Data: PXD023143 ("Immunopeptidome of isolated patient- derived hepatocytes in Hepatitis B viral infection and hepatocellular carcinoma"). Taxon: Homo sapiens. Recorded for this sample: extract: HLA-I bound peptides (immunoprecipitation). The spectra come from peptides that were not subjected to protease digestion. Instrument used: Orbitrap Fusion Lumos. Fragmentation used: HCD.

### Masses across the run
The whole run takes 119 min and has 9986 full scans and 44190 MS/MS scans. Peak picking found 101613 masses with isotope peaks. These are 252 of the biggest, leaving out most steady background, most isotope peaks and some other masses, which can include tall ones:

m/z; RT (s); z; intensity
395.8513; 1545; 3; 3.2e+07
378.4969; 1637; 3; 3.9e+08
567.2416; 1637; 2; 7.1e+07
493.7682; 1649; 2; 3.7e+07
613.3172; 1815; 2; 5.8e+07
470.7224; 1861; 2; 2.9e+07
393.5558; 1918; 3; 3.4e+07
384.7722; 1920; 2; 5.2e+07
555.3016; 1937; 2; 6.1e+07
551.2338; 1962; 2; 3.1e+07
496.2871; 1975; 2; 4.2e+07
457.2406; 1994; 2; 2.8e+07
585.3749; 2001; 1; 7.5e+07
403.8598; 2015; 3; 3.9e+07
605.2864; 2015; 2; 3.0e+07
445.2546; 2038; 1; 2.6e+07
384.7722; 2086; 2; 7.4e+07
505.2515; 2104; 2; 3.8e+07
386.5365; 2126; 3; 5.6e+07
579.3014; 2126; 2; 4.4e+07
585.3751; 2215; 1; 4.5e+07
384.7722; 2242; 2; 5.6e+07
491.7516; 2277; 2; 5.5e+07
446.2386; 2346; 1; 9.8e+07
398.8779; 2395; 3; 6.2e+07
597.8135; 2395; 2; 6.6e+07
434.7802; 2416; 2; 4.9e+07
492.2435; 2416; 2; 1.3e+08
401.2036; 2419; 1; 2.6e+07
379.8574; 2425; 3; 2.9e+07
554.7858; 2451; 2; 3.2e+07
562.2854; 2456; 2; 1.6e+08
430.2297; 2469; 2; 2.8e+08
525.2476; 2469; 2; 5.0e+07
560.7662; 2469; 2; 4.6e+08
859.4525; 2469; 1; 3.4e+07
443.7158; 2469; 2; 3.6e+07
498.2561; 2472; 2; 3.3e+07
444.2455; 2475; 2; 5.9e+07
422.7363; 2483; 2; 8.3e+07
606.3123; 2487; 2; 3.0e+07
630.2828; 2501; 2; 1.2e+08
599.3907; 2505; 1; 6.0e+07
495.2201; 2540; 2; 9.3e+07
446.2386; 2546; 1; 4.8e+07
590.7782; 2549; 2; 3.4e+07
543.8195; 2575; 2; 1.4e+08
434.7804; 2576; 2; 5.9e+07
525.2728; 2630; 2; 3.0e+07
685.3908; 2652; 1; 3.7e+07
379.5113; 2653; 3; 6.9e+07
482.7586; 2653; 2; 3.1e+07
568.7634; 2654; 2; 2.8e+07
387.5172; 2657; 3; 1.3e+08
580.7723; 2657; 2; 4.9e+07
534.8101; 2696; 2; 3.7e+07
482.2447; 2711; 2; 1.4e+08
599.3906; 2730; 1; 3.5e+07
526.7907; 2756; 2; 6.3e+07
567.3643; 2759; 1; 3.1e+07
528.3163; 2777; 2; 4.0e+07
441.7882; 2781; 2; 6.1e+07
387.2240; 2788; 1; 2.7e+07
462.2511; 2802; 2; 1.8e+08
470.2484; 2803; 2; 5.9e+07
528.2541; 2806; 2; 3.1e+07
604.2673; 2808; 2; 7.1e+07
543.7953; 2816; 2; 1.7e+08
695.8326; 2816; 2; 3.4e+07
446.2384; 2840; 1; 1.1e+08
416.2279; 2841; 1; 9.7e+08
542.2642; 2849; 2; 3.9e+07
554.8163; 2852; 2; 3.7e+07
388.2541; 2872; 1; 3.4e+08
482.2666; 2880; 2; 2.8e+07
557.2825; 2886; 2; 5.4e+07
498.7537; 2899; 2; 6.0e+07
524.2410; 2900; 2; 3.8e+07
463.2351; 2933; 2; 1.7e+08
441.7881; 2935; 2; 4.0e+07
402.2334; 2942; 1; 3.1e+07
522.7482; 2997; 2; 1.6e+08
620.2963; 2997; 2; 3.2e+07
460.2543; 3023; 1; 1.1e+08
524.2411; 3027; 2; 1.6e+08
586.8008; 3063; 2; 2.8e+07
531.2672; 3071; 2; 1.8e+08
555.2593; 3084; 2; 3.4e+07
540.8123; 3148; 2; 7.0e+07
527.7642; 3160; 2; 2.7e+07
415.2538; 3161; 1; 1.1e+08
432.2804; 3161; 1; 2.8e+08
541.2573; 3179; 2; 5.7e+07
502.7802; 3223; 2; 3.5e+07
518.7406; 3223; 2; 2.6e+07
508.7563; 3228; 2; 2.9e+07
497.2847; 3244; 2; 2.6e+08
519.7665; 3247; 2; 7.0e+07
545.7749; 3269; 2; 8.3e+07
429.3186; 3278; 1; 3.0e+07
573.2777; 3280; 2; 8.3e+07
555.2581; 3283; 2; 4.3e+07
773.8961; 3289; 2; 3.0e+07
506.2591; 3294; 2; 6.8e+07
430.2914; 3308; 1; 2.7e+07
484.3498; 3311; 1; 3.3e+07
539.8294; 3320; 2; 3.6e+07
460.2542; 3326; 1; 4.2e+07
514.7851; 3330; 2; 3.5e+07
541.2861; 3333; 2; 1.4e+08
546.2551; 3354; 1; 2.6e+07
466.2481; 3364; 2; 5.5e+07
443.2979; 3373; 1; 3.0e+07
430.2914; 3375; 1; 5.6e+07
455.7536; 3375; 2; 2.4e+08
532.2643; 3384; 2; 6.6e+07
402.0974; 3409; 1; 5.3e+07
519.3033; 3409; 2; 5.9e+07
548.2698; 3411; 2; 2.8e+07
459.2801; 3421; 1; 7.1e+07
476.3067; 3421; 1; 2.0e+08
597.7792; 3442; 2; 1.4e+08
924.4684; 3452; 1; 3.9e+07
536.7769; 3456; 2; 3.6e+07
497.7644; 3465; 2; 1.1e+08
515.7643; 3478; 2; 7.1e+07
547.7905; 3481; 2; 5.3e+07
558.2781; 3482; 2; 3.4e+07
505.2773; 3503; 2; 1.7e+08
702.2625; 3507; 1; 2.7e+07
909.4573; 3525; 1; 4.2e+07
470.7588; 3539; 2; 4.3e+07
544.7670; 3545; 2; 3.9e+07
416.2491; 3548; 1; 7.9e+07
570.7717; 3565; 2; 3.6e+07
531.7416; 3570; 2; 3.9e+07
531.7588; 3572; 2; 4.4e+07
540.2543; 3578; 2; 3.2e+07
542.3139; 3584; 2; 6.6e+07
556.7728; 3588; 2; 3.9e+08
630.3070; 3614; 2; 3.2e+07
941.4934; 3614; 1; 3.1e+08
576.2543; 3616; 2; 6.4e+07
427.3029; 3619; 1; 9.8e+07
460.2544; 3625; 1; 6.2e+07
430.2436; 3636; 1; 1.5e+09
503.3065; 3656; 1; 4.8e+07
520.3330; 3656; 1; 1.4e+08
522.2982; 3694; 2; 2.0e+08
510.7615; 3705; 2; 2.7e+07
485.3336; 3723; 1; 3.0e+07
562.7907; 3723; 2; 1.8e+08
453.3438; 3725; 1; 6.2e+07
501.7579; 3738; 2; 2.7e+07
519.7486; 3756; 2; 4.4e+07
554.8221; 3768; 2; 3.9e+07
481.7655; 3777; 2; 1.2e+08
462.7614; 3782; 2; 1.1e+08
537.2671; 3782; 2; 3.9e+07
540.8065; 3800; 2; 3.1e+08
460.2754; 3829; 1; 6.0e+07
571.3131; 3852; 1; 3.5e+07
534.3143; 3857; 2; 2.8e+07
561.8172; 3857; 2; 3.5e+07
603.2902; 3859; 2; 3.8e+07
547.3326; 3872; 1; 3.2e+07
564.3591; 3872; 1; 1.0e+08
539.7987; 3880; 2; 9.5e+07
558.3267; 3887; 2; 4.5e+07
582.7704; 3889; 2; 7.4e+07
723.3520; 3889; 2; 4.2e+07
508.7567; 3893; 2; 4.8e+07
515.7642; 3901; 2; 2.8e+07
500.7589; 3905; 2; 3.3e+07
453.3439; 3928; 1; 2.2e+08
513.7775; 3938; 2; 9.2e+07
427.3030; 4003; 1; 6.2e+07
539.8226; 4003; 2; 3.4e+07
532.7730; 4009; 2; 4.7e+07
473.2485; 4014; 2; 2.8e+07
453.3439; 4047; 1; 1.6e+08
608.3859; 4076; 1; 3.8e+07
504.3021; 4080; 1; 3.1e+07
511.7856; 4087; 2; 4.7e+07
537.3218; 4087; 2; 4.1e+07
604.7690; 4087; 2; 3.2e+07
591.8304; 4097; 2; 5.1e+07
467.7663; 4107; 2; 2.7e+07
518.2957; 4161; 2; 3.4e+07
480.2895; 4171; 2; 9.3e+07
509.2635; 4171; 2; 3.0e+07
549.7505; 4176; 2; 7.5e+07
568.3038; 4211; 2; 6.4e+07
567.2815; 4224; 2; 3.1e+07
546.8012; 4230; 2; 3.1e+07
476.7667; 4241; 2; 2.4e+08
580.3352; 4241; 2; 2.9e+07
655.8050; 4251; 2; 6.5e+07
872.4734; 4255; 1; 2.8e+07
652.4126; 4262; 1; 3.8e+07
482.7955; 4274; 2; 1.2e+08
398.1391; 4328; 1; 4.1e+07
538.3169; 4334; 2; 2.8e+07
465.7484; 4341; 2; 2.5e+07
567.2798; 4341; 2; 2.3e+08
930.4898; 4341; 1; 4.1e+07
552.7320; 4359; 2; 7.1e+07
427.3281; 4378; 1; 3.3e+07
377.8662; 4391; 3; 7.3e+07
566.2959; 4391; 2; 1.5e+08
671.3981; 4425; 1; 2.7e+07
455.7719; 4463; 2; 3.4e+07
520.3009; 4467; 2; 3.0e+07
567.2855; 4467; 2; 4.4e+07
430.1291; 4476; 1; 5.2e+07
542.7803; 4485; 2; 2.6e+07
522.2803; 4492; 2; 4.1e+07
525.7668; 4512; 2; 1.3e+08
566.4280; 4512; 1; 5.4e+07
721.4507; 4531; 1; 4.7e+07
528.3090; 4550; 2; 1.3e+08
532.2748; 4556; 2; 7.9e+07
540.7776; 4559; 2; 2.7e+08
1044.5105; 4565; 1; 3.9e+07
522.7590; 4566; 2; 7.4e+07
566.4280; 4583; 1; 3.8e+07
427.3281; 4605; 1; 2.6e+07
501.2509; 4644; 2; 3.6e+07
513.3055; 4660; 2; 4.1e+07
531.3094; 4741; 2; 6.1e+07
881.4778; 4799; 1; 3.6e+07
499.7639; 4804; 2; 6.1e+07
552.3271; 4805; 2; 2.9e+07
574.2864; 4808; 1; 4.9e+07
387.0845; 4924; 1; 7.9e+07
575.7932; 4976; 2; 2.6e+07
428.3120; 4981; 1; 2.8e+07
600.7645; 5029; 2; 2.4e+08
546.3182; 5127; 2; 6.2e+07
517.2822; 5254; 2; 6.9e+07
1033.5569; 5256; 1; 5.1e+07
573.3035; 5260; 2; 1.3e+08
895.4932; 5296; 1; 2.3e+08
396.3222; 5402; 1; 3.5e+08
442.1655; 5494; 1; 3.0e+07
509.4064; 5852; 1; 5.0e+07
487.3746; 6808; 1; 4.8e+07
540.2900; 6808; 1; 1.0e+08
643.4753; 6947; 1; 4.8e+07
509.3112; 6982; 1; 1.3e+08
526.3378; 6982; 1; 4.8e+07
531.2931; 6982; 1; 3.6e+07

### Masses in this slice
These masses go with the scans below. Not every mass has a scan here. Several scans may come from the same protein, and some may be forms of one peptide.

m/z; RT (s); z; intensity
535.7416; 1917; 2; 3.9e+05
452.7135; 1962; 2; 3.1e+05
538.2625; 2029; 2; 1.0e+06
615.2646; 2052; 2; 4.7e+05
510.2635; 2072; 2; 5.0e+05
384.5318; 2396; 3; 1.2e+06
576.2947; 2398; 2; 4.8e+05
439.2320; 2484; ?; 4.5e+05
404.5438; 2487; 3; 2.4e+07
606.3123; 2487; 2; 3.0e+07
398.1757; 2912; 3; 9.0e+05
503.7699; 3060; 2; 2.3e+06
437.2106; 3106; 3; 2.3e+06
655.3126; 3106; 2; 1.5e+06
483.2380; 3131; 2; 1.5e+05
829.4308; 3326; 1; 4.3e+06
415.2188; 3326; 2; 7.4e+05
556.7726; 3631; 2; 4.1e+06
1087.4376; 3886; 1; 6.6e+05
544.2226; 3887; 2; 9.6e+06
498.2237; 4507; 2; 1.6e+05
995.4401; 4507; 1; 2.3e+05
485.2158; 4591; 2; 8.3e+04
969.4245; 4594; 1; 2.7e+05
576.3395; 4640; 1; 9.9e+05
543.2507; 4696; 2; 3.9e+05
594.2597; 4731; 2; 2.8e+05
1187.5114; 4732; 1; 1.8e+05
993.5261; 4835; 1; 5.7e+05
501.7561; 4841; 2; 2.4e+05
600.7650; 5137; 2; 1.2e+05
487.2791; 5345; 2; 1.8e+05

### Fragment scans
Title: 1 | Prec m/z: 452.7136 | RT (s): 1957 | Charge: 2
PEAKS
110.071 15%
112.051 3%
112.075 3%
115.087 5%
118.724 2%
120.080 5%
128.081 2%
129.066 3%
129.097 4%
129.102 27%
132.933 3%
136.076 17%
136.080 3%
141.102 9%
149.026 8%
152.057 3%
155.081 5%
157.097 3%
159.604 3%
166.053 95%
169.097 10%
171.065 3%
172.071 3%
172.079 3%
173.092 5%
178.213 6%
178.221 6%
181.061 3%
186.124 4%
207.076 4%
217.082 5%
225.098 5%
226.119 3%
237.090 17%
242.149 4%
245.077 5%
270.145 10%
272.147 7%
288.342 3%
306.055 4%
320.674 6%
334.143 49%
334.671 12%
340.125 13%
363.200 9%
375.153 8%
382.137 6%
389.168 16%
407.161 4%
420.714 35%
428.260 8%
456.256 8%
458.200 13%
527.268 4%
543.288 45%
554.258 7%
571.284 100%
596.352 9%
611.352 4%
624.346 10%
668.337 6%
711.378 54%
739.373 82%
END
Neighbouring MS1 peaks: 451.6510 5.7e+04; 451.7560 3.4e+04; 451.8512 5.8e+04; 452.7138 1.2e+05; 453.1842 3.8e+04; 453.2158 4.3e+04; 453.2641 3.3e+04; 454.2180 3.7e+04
Annotated peaks: 166.053: y1+, 237.090: y2+, 334.143: y3+, 245.077: b2+, 458.200: b4+, 571.284: b5+, 668.337: b6+, 334.671: b6++, 739.373: b7+, 173.092: y2-CH4SO+, 270.145: y3-CH4SO+, 596.352: y6-CH4SO+, 554.258: b5-NH3+, 217.082: a2+, 543.288: a5+, 711.378: a7+, 420.714: p-CH4SO++, 141.102: int(PA-CO), 169.097: int(PA), 456.256: int(ERGL)
Potential peptides: {"DERGLPAM[+15.9949]": "99%"}
Source protein: One cut domain family member 2 (ONECUT2, O95948)

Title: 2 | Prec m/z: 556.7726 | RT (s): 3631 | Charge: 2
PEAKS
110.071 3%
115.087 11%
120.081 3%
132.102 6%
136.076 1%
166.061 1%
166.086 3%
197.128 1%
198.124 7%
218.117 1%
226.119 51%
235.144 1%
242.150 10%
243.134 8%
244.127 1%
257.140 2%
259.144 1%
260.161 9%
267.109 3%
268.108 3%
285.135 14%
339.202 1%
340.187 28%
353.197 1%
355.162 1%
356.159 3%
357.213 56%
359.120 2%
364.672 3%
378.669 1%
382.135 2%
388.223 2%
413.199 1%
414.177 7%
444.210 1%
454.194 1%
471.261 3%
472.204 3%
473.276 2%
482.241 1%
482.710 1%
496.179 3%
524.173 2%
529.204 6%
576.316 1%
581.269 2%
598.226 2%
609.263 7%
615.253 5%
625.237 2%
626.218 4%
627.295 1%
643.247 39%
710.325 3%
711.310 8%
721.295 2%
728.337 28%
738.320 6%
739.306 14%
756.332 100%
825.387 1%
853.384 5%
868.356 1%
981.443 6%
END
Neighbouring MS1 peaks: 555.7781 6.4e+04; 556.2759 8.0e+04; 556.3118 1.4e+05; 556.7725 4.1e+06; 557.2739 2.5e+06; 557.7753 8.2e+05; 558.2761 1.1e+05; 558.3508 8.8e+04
Annotated peaks: 132.102: y1+, 260.161: y2+, 357.213: y3+, 285.135: b2+, 414.177: b3+, 529.204: b4+, 643.247: b5+, 756.332: b6+, 378.669: b6++, 853.384: b7+, 981.443: b8+, 242.150: y2-H2O+, 243.134: y2-NH3+, 339.202: y3-H2O+, 340.187: y3-NH3+, 625.237: b5-H2O+, 626.218: b5-NH3+, 738.320: b6-H2O+, 739.306: b6-NH3+, 482.710: b8-NH3++, 257.140: a2+, 615.253: a5+, 728.337: a6+, 825.387: a7+, 198.124: int(PQ-CO), 226.119: int(PQ), 267.109: int(HE), 359.120: int(EDN), 382.135: int(HED), 472.204: int(EDNI), 496.179: int(HEDN), 110.071: imm(H), 120.081: imm(F)
Potential peptides: {"FHEDNIPQL": "99%"}
Source protein: Phenylalanine-4-hydroxylase (PAH, P00439)

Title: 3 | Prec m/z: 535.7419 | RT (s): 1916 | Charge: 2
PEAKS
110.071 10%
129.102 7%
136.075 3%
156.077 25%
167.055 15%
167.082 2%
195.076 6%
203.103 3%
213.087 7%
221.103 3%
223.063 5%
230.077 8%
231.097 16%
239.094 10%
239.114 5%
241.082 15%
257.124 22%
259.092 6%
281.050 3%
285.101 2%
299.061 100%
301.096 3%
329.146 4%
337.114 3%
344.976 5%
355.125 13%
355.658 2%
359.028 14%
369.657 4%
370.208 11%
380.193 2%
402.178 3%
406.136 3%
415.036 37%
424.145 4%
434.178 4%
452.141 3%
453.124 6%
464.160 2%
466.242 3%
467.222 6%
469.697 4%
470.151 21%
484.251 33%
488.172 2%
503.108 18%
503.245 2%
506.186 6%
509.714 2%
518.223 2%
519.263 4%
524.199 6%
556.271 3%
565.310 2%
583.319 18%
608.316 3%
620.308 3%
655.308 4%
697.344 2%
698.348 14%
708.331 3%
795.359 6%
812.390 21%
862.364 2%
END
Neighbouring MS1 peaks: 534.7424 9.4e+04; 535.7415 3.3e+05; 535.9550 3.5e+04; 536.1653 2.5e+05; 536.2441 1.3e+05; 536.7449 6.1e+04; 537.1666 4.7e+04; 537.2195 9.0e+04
Annotated peaks: 156.077: y1+, 257.124: y2+, 370.208: y3+, 484.251: y4+, 583.319: y5+, 698.348: y6+, 812.390: y7+, 259.092: b2+, 239.114: y2-H2O+, 466.242: y4-H2O+, 467.222: y4-NH3+, 565.310: y5-H2O+, 795.359: y7-NH3+, 241.082: b2-H2O+, 355.125: b3-H2O+, 470.151: b4-H2O+, 231.097: a2+, 230.077: int(ND), 329.146: int(NDV), 110.071: imm(H)
Potential peptides: {"EENDVNLTH": "99%"}
Source protein: Phenylalanine-4-hydroxylase (PAH, P00439)

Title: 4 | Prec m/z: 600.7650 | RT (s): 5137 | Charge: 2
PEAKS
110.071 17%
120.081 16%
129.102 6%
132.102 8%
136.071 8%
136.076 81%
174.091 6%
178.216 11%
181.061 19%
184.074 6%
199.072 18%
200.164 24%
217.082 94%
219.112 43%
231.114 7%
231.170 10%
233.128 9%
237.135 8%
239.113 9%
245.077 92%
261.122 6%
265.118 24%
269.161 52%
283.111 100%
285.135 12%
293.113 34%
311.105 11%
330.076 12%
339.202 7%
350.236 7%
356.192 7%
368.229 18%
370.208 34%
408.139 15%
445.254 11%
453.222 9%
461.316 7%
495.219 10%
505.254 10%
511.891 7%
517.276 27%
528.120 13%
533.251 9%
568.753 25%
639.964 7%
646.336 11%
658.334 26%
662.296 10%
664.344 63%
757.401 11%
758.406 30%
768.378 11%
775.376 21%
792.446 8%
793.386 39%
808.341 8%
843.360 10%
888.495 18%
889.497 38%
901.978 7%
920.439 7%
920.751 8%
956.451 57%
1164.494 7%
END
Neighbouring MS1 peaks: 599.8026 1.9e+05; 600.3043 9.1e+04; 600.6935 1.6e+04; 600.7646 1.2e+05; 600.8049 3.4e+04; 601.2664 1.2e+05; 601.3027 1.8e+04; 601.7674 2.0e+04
Annotated peaks: 132.102: y1+, 269.161: y2+, 370.208: y3+, 517.276: y4+, 664.344: y5+, 793.386: y6+, 956.451: y7+, 245.077: b2+, 408.139: b3+, 646.336: y5-H2O+, 775.376: y6-H2O+, 217.082: a2+, 239.113: int(TH), 265.118: int(EY-CO), 293.113: int(EY), 533.251: int(FFTH), 110.071: imm(H), 120.081: imm(F), 136.076: imm(Y)
Potential peptides: {"DEYEFFTHL": "99%"}
Source protein: Phenylalanine-4-hydroxylase (PAH, P00439)

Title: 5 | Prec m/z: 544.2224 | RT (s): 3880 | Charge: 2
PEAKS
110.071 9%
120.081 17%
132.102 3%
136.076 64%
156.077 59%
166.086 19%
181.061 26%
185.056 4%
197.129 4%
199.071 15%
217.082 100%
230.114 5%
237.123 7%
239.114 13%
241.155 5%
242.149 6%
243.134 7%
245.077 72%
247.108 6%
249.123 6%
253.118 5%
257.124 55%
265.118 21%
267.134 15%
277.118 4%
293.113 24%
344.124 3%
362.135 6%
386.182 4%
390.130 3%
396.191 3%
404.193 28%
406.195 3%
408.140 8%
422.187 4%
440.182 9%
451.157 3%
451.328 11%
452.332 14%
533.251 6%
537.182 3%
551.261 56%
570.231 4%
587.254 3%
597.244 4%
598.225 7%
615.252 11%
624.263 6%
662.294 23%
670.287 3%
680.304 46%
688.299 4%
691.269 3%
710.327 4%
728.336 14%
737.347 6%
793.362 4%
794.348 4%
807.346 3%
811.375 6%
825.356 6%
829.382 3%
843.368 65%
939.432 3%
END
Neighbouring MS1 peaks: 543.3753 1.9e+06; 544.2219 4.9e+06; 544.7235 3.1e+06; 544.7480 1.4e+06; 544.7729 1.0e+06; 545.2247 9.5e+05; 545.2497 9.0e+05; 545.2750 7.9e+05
Compared with scan 4, the neutral mass is about 113.09 Da lighter. Recurring here: scan 4's b2+ and b3+. Shifted by that mass: that scan's y2+ to 156.077 (y1+ here), y3+ to 257.124 (y2+ here), y4+ to 404.193 (y3+ here), y5+ to 551.261 (y4+ here), y6+ to 680.304 (y5+ here).
Annotated peaks: 156.077: y1+, 257.124: y2+, 404.193: y3+, 551.261: y4+, 680.304: y5+, 843.368: y6+, 422.187: y6++, 245.077: b2+, 408.140: b3+, 537.182: b4+, 239.114: y2-H2O+, 386.182: y3-H2O+, 533.251: y4-H2O+, 662.294: y5-H2O+, 825.356: y6-H2O+, 390.130: b3-H2O+, 217.082: a2+, 249.123: int(FT), 265.118: int(EY-CO), 277.118: int(EF), 293.113: int(EY), 396.191: int(FFT), 440.182: int(YEF), 587.254: int(YEFF), 110.071: imm(H), 120.081: imm(F), 136.076: imm(Y)
Potential peptides: {"DEYEFFTH": "99%"}
Source protein: Phenylalanine-4-hydroxylase (PAH, P00439)

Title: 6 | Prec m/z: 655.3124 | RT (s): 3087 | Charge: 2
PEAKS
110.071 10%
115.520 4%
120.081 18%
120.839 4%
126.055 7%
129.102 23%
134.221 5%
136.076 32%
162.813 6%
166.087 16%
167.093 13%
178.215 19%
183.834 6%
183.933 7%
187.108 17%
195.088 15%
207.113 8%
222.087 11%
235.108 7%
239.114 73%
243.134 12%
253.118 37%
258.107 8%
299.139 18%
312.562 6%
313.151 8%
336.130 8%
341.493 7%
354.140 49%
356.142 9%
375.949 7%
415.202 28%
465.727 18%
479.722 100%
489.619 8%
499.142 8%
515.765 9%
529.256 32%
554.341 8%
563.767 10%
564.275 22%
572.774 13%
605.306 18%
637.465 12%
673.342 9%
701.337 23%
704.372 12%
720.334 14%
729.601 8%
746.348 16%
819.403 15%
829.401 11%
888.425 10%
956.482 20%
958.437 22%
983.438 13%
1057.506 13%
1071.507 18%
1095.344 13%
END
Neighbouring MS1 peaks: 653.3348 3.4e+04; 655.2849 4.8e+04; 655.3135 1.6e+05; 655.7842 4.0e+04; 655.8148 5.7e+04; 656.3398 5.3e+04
Annotated peaks: 166.087: y1+, 253.118: y2+, 746.348: y6+, 956.482: y8+, 1071.507: y9+, 239.114: b2+, 354.140: b3+, 564.275: b5+, 701.337: b6+, 829.401: b7+, 415.202: b7++, 958.437: b8+, 479.722: b8++, 1057.506: b9+, 529.256: b9++, 572.774: b10++, 235.108: y2-H2O+, 336.130: b3-H2O+, 563.767: b10-H2O++, 673.342: a6+, 187.108: int(VS), 258.107: int(QE), 605.306: int(PLHQE), 704.372: int(PLHQEV), 110.071: imm(H), 120.081: imm(F)
Potential peptides: {"THDPLHQEVSF": "99%"}
Source protein: E3 ubiquitin-protein ligase RNF38 (RNF38, Q9H0F5)

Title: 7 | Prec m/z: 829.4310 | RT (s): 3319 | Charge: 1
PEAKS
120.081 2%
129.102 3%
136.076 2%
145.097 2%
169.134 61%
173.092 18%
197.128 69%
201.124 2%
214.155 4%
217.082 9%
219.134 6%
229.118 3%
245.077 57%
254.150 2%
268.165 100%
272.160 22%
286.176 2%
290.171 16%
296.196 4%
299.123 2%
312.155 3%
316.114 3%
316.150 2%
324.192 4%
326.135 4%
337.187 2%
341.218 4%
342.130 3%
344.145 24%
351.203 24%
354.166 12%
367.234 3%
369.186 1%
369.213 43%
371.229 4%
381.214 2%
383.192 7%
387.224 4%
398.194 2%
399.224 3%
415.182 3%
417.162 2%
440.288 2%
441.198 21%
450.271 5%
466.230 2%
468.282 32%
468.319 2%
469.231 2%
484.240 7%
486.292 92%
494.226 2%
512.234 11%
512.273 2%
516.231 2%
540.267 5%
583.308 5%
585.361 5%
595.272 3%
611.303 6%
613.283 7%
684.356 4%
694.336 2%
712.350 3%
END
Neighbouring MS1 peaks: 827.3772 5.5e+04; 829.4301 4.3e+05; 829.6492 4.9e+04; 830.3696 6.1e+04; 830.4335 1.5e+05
Annotated peaks: 219.134: y2+, 290.171: y3+, 486.292: y5+, 585.361: y6+, 245.077: b2+, 344.145: b3+, 441.198: b4+, 540.267: b5+, 611.303: b6+, 712.350: b7+, 201.124: y2-H2O+, 272.160: y3-H2O+, 371.229: y4-H2O+, 468.282: y5-H2O+, 694.336: b7-H2O+, 217.082: a2+, 316.150: a3+, 512.273: a5+, 583.308: a6+, 684.356: a7+, 268.165: int(PVA), 296.196: int(VPV), 367.234: int(VPVA), 369.213: int(PVAT)
Potential peptides: {"DEVPVATV": "99%"}
Source protein: Immediate early response gene 5 protein (IER5, Q5VY09)

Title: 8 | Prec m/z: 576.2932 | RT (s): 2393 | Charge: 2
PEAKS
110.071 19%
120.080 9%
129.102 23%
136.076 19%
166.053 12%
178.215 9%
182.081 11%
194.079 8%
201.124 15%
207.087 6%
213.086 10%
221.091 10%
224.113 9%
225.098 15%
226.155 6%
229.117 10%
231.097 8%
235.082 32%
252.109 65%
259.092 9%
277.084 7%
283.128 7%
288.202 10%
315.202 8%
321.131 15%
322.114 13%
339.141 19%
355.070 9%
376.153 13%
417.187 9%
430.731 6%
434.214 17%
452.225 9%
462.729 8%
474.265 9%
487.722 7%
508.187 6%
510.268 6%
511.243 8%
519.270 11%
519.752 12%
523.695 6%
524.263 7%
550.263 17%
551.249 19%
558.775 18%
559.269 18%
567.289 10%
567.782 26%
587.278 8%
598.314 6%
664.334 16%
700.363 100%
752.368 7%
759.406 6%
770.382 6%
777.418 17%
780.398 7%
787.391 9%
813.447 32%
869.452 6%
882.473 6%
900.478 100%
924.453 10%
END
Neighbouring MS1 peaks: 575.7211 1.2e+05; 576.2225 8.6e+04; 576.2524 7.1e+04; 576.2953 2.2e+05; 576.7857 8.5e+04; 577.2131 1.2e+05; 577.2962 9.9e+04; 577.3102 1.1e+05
Annotated peaks: 288.202: y2+, 474.265: y4+, 700.363: y6+, 813.447: y7+, 900.478: y8+, 519.270: y9++, 252.109: b2+, 339.141: b3+, 452.225: b4+, 882.473: y8-H2O+, 510.268: y9-H2O++, 235.082: b2-NH3+, 321.131: b3-H2O+, 322.114: b3-NH3+, 434.214: b4-H2O+, 224.113: a2+, 567.289: p-H2O++, 567.782: p-NH3++, 201.124: int(SL), 207.087: int(HS-H2O), 225.098: int(HS), 110.071: imm(H)
Potential peptides: {"NHSLPEADRI": "99%"}
Source protein: Testis-specific Y-encoded-like protein 2 (TSPYL2, Q9H2G4)

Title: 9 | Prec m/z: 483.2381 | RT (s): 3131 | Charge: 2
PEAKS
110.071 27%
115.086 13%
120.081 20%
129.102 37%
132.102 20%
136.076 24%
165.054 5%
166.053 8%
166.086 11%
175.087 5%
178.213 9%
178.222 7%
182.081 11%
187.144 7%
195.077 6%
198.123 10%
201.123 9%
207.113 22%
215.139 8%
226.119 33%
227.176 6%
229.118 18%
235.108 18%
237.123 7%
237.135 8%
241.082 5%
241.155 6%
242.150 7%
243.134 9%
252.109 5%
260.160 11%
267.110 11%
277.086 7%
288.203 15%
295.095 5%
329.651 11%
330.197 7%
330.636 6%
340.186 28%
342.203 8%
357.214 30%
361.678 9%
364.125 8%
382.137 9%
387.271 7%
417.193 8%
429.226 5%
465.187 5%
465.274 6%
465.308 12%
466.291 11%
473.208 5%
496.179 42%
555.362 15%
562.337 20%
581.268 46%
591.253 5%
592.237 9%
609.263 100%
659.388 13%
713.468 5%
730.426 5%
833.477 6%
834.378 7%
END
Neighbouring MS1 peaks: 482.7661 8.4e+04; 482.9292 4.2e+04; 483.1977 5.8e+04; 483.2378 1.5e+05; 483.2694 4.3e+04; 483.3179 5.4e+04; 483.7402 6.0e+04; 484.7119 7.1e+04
Relative to scan 2, the neutral mass is about 147.07 Da lighter. Recurring here: scan 2's y1+, y2+ and y3+. Moved by the same mass: that scan's b3+ to 267.110 (b2+ here), b4+ to 382.137 (b3+ here), b5+ to 496.179 (b4+ here), b6+ to 609.263 (b5+ here), b8+ to 834.378 (b7+ here).
Annotated peaks: 132.102: y1+, 260.160: y2+, 357.214: y3+, 267.110: b2+, 382.137: b3+, 496.179: b4+, 609.263: b5+, 834.378: b7+, 242.150: y2-H2O+, 243.134: y2-NH3+, 340.186: y3-NH3+, 364.125: b3-H2O+, 591.253: b5-H2O+, 592.237: b5-NH3+, 581.268: a5+, 110.071: imm(H)
Potential peptides: {"HEDNIPQL": "99%"}
Source protein: Phenylalanine-4-hydroxylase (PAH, P00439)

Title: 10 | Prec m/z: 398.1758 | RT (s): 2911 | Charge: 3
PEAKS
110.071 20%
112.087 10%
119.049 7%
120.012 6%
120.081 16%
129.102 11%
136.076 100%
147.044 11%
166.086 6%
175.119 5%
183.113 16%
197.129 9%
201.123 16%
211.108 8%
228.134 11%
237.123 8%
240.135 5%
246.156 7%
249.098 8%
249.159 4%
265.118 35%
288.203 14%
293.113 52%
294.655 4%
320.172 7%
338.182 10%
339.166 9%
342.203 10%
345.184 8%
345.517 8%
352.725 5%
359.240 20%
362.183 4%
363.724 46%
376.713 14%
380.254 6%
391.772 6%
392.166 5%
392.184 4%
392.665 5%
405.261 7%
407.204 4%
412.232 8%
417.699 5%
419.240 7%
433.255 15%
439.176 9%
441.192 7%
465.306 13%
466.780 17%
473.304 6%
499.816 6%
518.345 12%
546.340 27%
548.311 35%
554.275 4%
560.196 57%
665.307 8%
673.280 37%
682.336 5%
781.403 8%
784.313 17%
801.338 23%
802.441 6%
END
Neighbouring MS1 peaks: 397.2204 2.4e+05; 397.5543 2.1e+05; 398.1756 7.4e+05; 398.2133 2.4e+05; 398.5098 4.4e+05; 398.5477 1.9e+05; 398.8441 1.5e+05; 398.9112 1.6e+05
Annotated peaks: 392.184: y3+, 320.172: b2+, 407.204: b3+, 673.280: b5+, 801.338: b6+, 665.307: y5-H2O+, 784.313: b6-NH3+, 392.665: b6-NH3++, 392.166: p-H2O+++, 112.087: imm(R-NH3), 136.076: imm(Y)
Potential peptides: {"RYSCYQELM": "65%"}
Source protein: Suppression of tumorigenicity 18 protein (ST18, O60284), if the peptide is right

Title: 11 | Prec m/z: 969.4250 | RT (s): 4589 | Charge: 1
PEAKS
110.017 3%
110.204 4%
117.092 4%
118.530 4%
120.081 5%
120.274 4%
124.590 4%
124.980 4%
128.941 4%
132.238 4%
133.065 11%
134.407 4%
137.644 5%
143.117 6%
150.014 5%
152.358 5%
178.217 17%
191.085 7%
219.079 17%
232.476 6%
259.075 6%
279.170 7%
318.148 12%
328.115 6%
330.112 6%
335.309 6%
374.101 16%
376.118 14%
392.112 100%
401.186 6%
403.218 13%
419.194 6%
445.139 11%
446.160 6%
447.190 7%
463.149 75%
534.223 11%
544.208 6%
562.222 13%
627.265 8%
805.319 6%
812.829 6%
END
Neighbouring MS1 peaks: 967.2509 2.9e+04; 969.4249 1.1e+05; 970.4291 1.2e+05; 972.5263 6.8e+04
Annotated peaks: 279.170: y2+, 392.112: b3+, 463.149: b4+, 562.222: b5+, 328.115: b3-CH4SO+, 445.139: b4-H2O+, 544.208: b5-H2O+, 627.265: b6-CH4SO+, 534.223: a5+, 191.085: int(M[+15.9949]A-CO), 219.079: int(M[+15.9949]A), 318.148: int(M[+15.9949]AV), 447.190: int(EM[+15.9949]AV), 120.081: imm(F)
Potential peptides: {"DEM[+15.9949]AVEFL": "99%"}
Source protein: N-acetylneuraminate-9-phosphate synthase (NANS, Q9NR45)

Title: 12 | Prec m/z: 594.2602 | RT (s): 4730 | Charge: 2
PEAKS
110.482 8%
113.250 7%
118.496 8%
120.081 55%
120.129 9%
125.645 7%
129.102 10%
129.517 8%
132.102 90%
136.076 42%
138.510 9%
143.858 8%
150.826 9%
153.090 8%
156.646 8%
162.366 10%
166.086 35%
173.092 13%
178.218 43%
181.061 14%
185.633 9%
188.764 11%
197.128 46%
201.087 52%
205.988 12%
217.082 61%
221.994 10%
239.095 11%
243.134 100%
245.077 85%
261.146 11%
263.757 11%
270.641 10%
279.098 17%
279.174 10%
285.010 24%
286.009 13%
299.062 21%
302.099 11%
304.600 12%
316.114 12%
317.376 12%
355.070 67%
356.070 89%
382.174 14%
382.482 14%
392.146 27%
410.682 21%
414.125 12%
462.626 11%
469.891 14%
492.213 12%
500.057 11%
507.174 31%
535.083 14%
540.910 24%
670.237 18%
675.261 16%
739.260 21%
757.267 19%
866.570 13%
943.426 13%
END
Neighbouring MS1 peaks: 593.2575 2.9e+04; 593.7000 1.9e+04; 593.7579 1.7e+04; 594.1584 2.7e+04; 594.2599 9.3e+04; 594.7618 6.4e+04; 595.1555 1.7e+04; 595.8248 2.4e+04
Annotated peaks: 132.102: y1+, 261.146: y2+, 245.077: b2+, 392.146: b3+, 507.174: b4+, 670.237: b5+, 757.267: b6+, 243.134: y2-H2O+, 739.260: b6-H2O+, 217.082: a2+, 173.092: int(AE-CO), 201.087: int(AE), 279.098: int(DY), 120.081: imm(F), 136.076: imm(Y)
Potential peptides: {"DEFDYSVAEI": "99%"}
Source protein: Ubiquitin conjugation factor E4 A (UBE4A, Q14139)

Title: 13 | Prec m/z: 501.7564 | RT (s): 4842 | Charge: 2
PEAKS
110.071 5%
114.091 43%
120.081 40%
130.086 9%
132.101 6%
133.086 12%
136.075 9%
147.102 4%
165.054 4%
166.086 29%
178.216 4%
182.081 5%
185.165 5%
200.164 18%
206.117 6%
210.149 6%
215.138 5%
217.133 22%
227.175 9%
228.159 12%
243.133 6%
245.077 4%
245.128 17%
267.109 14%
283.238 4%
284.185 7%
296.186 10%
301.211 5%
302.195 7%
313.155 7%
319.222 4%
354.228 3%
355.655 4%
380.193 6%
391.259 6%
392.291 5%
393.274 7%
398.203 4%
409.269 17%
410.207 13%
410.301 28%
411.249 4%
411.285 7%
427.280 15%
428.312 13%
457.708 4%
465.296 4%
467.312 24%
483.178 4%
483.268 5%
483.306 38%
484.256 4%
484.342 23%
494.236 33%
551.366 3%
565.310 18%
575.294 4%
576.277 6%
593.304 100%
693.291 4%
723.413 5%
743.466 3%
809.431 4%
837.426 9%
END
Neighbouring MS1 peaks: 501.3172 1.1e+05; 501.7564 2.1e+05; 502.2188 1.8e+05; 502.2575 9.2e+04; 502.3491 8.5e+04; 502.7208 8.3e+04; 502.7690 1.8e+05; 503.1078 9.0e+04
Annotated peaks: 166.086: y1+, 313.155: y2+, 410.207: y3+, 267.109: b2+, 380.193: b3+, 494.236: b4+, 593.304: b5+, 837.426: b7+, 575.294: b5-H2O+, 576.277: b5-NH3+, 565.310: a5+, 809.431: a7+, 110.071: imm(H), 120.081: imm(F)
Potential peptides: {"HELNVPFF": "99%"}
Source protein: N-acetylneuraminate-9-phosphate synthase (NANS, Q9NR45)

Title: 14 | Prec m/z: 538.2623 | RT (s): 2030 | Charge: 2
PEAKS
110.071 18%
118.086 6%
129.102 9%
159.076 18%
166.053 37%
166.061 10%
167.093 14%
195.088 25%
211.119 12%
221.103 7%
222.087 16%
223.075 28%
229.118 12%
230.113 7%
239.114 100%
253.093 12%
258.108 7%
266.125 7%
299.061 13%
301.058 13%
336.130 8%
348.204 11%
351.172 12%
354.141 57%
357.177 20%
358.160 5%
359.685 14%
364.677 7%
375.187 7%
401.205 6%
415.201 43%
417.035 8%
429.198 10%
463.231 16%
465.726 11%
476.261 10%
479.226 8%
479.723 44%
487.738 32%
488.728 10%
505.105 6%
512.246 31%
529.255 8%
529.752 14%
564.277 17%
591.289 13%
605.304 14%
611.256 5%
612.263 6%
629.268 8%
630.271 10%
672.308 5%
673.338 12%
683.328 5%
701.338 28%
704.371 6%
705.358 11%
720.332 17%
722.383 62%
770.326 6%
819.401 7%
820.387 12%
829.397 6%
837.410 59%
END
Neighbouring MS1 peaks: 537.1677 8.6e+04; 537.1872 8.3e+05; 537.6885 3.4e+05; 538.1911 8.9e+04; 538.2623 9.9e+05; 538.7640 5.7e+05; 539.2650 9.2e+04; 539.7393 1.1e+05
Compared with scan 6, this peptide measures about 234.10 Da lighter. The peaks in common include scan 6's b2+, b3+, b5+, b6+, b7+, b7++ and b8++. Moved by the same mass: that scan's y6+ to 512.246 (y4+ here), y8+ to 722.383 (y6+ here), y9+ to 837.410 (y7+ here).
Annotated peaks: 118.086: y1+, 375.187: y3+, 512.246: y4+, 722.383: y6+, 837.410: y7+, 487.738: y8++, 239.114: b2+, 354.141: b3+, 564.277: b5+, 701.338: b6+, 351.172: b6++, 829.397: b7+, 415.201: b7++, 479.723: b8++, 229.118: y2-H2O+, 357.177: y3-H2O+, 358.160: y3-NH3+, 704.371: y6-H2O+, 705.358: y6-NH3+, 819.401: y7-H2O+, 820.387: y7-NH3+, 479.226: y8-NH3++, 221.103: b2-H2O+, 336.130: b3-H2O+, 683.328: b6-H2O+, 211.119: a2+, 673.338: a6+, 529.255: p-H2O++, 529.752: p-NH3++, 230.113: int(QE-CO), 253.093: int(HD), 258.108: int(QE), 266.125: int(HQ), 348.204: int(PLH), 463.231: int(HDPL), 476.261: int(PLHQ), 605.304: int(PLHQE), 110.071: imm(H)
Potential peptides: {"THDPLHQEV": "99%"}
Source protein: E3 ubiquitin-protein ligase RNF38 (RNF38, Q9H0F5)

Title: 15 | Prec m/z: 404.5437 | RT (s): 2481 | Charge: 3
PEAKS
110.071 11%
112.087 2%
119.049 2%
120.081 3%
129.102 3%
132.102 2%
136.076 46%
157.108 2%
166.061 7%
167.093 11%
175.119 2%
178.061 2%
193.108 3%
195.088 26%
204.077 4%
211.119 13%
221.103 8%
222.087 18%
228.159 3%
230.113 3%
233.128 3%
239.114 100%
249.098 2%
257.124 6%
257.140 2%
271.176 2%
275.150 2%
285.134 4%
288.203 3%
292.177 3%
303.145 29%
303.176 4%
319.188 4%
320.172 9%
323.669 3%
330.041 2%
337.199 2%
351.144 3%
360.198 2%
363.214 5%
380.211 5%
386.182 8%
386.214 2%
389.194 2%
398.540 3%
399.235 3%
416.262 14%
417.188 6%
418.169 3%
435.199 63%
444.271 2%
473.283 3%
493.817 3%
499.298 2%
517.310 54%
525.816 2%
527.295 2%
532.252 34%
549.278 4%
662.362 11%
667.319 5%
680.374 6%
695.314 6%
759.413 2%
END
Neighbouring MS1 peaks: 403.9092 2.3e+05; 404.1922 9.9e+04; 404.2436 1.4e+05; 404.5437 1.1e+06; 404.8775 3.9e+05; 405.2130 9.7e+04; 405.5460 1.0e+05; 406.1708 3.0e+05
Annotated peaks: 132.102: y1+, 288.203: y2+, 416.262: y3+, 517.310: y4+, 680.374: y5+, 320.172: b2+, 435.199: b3+, 532.252: b4+, 695.314: b5+, 271.176: y2-NH3+, 399.235: y3-NH3+, 499.298: y4-H2O+, 662.362: y5-H2O+, 759.413: y6-H2O+, 380.211: y6-H2O++, 303.145: b2-NH3+, 417.188: b3-H2O+, 418.169: b3-NH3+, 292.177: a2+, 667.319: a5+, 398.540: p-H2O+++, 230.113: int(TQ), 386.214: int(TQR), 549.278: int(YTQR), 112.087: imm(R-NH3), 136.076: imm(Y)
Potential peptides: {"RYDPYTQRI": "99%"}
Source protein: Phenylalanine-4-hydroxylase (PAH, P00439)

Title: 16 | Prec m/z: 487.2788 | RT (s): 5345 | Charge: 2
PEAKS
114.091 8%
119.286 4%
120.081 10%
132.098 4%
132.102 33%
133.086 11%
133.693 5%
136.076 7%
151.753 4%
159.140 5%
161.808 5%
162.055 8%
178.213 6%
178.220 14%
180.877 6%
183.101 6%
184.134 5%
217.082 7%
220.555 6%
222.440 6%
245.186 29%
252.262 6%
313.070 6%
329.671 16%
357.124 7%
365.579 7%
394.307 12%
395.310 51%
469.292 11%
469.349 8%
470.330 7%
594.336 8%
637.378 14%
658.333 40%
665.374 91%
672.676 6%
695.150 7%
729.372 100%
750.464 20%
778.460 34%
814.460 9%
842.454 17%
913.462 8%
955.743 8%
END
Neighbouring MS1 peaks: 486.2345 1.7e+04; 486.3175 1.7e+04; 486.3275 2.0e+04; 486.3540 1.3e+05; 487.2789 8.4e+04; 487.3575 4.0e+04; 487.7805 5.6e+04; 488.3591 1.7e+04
Annotated peaks: none
Potential peptides: unidentified

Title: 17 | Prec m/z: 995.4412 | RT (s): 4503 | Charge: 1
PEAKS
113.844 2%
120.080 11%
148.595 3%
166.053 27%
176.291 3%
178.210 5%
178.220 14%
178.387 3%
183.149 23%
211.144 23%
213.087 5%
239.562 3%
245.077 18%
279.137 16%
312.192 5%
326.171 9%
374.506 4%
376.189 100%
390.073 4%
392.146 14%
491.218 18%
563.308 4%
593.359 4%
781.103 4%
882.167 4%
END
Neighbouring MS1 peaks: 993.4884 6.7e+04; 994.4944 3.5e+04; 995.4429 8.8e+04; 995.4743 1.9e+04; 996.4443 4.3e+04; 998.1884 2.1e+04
Annotated peaks: 166.053: y1+, 279.137: y2+, 376.189: y3+, 491.218: y4+, 245.077: b2+, 392.146: b3+, 312.192: y3-CH4SO+, 183.149: int(PI-CO), 211.144: int(PI), 213.087: int(DP), 326.171: int(LDP), 120.080: imm(F)
Potential peptides: {"DEFLDPIM[+15.9949]": "99%"}
Source protein: Ubiquitin conjugation factor E4 A (UBE4A, Q14139)

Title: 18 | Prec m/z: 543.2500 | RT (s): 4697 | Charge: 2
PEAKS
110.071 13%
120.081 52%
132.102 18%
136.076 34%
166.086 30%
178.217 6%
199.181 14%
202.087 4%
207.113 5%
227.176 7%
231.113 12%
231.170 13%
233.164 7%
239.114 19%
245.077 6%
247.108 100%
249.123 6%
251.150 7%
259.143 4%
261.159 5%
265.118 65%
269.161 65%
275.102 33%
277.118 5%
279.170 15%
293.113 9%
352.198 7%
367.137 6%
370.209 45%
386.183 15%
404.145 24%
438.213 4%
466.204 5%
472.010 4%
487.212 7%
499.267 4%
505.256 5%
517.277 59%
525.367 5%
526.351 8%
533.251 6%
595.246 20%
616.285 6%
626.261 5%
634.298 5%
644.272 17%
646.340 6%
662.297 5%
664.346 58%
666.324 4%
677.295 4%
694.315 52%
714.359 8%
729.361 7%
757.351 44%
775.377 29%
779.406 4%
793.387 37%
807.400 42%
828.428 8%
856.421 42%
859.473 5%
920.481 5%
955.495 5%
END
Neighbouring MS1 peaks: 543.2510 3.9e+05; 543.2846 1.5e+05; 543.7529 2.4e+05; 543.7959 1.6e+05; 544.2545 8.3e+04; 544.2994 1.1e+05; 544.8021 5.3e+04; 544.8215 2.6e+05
Against scan 4, the neutral mass is about 115.03 Da lighter. Shared peaks include scan 4's y1+, y2+, y3+, y4+, y5+ and y6+. Shifted by that mass: that scan's b3+ to 293.113 (b2+ here).
Annotated peaks: 132.102: y1+, 269.161: y2+, 370.209: y3+, 517.277: y4+, 259.143: y4++, 664.346: y5+, 793.387: y6+, 293.113: b2+, 251.150: y2-H2O+, 352.198: y3-H2O+, 499.267: y4-H2O+, 646.340: y5-H2O+, 775.377: y6-H2O+, 275.102: b2-H2O+, 404.145: b3-H2O+, 265.118: a2+, 231.113: int(FT-H2O), 239.114: int(TH), 249.123: int(FT), 277.118: int(EF), 386.183: int(FTH), 533.251: int(FFTH), 110.071: imm(H), 120.081: imm(F), 136.076: imm(Y)
Potential peptides: {"EYEFFTHL": "99%"}
Source protein: Phenylalanine-4-hydroxylase (PAH, P00439)

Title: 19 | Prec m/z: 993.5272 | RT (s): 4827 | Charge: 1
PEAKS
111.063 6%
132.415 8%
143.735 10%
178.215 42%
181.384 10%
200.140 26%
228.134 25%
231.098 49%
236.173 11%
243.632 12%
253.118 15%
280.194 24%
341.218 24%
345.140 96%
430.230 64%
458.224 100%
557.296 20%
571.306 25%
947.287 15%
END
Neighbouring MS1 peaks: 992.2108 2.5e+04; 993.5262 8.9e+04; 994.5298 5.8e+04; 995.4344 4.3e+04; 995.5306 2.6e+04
Annotated peaks: 253.118: y2+, 231.098: b2+, 345.140: b3+, 458.224: b4+, 571.306: b5+, 430.230: a4+, 200.140: int(NI-CO), 228.134: int(NI), 341.218: int(NII)
Potential peptides: {"TENIIVASF": "99%"}
Source protein: Dipeptidyl peptidase 4 (DPP4, P27487)

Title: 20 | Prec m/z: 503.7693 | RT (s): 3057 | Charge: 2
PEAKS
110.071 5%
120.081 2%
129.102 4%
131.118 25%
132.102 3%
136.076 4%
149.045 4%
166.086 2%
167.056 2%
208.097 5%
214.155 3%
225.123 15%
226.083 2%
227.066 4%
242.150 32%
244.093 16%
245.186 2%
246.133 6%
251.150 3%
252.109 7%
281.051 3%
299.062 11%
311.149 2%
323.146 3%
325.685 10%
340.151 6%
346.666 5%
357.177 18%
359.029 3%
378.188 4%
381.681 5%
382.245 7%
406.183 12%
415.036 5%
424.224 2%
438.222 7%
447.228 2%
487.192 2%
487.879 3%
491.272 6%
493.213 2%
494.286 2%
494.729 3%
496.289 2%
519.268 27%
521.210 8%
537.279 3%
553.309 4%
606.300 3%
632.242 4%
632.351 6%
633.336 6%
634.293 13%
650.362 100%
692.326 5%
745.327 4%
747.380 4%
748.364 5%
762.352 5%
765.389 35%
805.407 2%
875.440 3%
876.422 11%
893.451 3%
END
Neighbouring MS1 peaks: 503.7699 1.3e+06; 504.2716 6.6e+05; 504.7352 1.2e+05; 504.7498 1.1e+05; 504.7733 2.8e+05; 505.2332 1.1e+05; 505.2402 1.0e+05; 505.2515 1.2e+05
Annotated peaks: 132.102: y1+, 245.186: y2+, 382.245: y3+, 496.289: y4+, 553.309: y5+, 650.362: y6+, 325.685: y6++, 765.389: y7+, 893.451: y8+, 447.228: y8++, 242.150: b2+, 357.177: b3+, 762.352: b7+, 381.681: b7++, 875.440: b8+, 438.222: b8++, 633.336: y6-NH3+, 747.380: y7-H2O+, 748.364: y7-NH3+, 876.422: y8-NH3+, 225.123: b2-NH3+, 340.151: b3-NH3+, 745.327: b7-NH3+, 214.155: a2+, 244.093: int(QD), 251.150: int(HL), 252.109: int(NH), 406.183: int(PGNH), 519.268: int(PGNHL), 110.071: imm(H)
Potential peptides: {"LQDPGNHLI": "99%"}
Source protein: Ubiquitin conjugation factor E4 A (UBE4A, Q14139)

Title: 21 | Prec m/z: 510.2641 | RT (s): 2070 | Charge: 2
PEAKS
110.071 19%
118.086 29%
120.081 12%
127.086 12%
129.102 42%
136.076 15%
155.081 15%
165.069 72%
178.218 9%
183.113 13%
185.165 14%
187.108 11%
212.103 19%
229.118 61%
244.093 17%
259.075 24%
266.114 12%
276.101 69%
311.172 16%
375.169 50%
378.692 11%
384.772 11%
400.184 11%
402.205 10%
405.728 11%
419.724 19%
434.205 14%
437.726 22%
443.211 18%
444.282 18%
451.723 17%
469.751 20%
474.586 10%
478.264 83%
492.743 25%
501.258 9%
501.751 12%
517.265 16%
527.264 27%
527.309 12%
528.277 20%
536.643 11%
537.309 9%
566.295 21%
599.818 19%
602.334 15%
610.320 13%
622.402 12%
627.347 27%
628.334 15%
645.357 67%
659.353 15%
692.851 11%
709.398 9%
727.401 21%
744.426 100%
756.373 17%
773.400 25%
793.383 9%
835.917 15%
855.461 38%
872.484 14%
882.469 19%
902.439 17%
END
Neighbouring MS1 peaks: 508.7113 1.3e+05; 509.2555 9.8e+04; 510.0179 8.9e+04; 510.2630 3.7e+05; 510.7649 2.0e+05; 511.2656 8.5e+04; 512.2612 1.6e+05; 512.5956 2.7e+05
Annotated peaks: 118.086: y1+, 517.265: y5+, 645.357: y6+, 744.426: y7+, 872.484: y8+, 276.101: b2+, 375.169: b3+, 602.334: b5+, 659.353: b6+, 773.400: b7+, 902.439: b8+, 451.723: b8++, 229.118: y2-H2O+, 400.184: y4-H2O+, 627.347: y6-H2O+, 628.334: y6-NH3+, 727.401: y7-NH3+, 855.461: y8-NH3+, 212.103: b2-CH4SO+, 259.075: b2-NH3+, 311.172: b3-CH4SO+, 709.398: b7-CH4SO+, 756.373: b7-NH3+, 378.692: b7-NH3++, 443.211: b8-NH3++, 478.264: p-CH4SO++, 501.258: p-H2O++, 501.751: p-NH3++, 244.093: int(NE)
Potential peptides: {"M[+15.9949]QVKVGNEV": "99%"}
Source protein: Double-stranded RNA-binding protein Staufen homolog 2 (STAU2, Q9NUL3)

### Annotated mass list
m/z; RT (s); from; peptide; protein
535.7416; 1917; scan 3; EENDVNLTH; PAH
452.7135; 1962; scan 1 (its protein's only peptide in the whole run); DERGLPAM[+15.9949]; ONECUT2 (rests on one peptide)
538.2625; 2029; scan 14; THDPLHQEV; RNF38
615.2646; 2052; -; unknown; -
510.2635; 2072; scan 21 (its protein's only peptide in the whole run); M[+15.9949]QVKVGNEV; STAU2 (rests on one peptide)
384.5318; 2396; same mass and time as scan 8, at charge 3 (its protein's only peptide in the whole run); NHSLPEADRI; TSPYL2 (rests on one peptide)
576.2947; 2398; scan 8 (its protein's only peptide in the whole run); NHSLPEADRI; TSPYL2 (rests on one peptide)
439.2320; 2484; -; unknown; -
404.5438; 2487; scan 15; RYDPYTQRI; PAH
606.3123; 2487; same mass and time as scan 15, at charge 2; RYDPYTQRI; PAH
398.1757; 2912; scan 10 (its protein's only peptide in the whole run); RYSCYQELM (uncertain); ST18, if the peptide is right (rests on one peptide)
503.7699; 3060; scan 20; LQDPGNHLI; UBE4A
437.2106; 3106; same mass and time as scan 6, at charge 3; THDPLHQEVSF; RNF38
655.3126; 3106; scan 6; THDPLHQEVSF; RNF38
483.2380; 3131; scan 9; HEDNIPQL; PAH
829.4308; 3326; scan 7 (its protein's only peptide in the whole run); DEVPVATV; IER5 (rests on one peptide)
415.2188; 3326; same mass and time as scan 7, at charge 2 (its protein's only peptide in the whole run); DEVPVATV; IER5 (rests on one peptide)
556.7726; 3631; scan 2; FHEDNIPQL; PAH
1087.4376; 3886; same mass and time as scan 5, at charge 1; DEYEFFTH; PAH
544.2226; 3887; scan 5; DEYEFFTH; PAH
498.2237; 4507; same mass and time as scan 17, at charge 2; DEFLDPIM[+15.9949]; UBE4A
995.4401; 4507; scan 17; DEFLDPIM[+15.9949]; UBE4A
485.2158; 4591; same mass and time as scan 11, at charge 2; DEM[+15.9949]AVEFL; NANS
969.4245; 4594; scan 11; DEM[+15.9949]AVEFL; NANS
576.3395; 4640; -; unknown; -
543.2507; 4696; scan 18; EYEFFTHL; PAH
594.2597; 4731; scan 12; DEFDYSVAEI; UBE4A
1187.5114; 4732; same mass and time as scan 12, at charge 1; DEFDYSVAEI; UBE4A
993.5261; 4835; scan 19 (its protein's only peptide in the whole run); TENIIVASF; DPP4 (rests on one peptide)
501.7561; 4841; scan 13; HELNVPFF; NANS
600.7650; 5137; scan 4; DEYEFFTHL; PAH
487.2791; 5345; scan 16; unknown; -

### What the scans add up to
- Scans 2, 3, 4, 5, 9, 15 and 18: 7 peptides of Phenylalanine-4-hydroxylase (PAH, P00439). These scans cover residues 56-64, 75-83, 219-227 and 413-421 of its 452 residues.
- Scans 6 and 14: 2 peptides of E3 ubiquitin-protein ligase RNF38 (RNF38, Q9H0F5). These scans cover residues 345-355 of its 515 residues.
- Scans 11 and 13: 2 peptides of N-acetylneuraminate-9-phosphate synthase (NANS, Q9NR45). These scans cover residues 115-130 of its 359 residues.
- Scans 12, 17 and 20: 3 peptides of Ubiquitin conjugation factor E4 A (UBE4A, Q14139). These scans cover residues 59-68, 144-152 and 990-997 of its 1066 residues.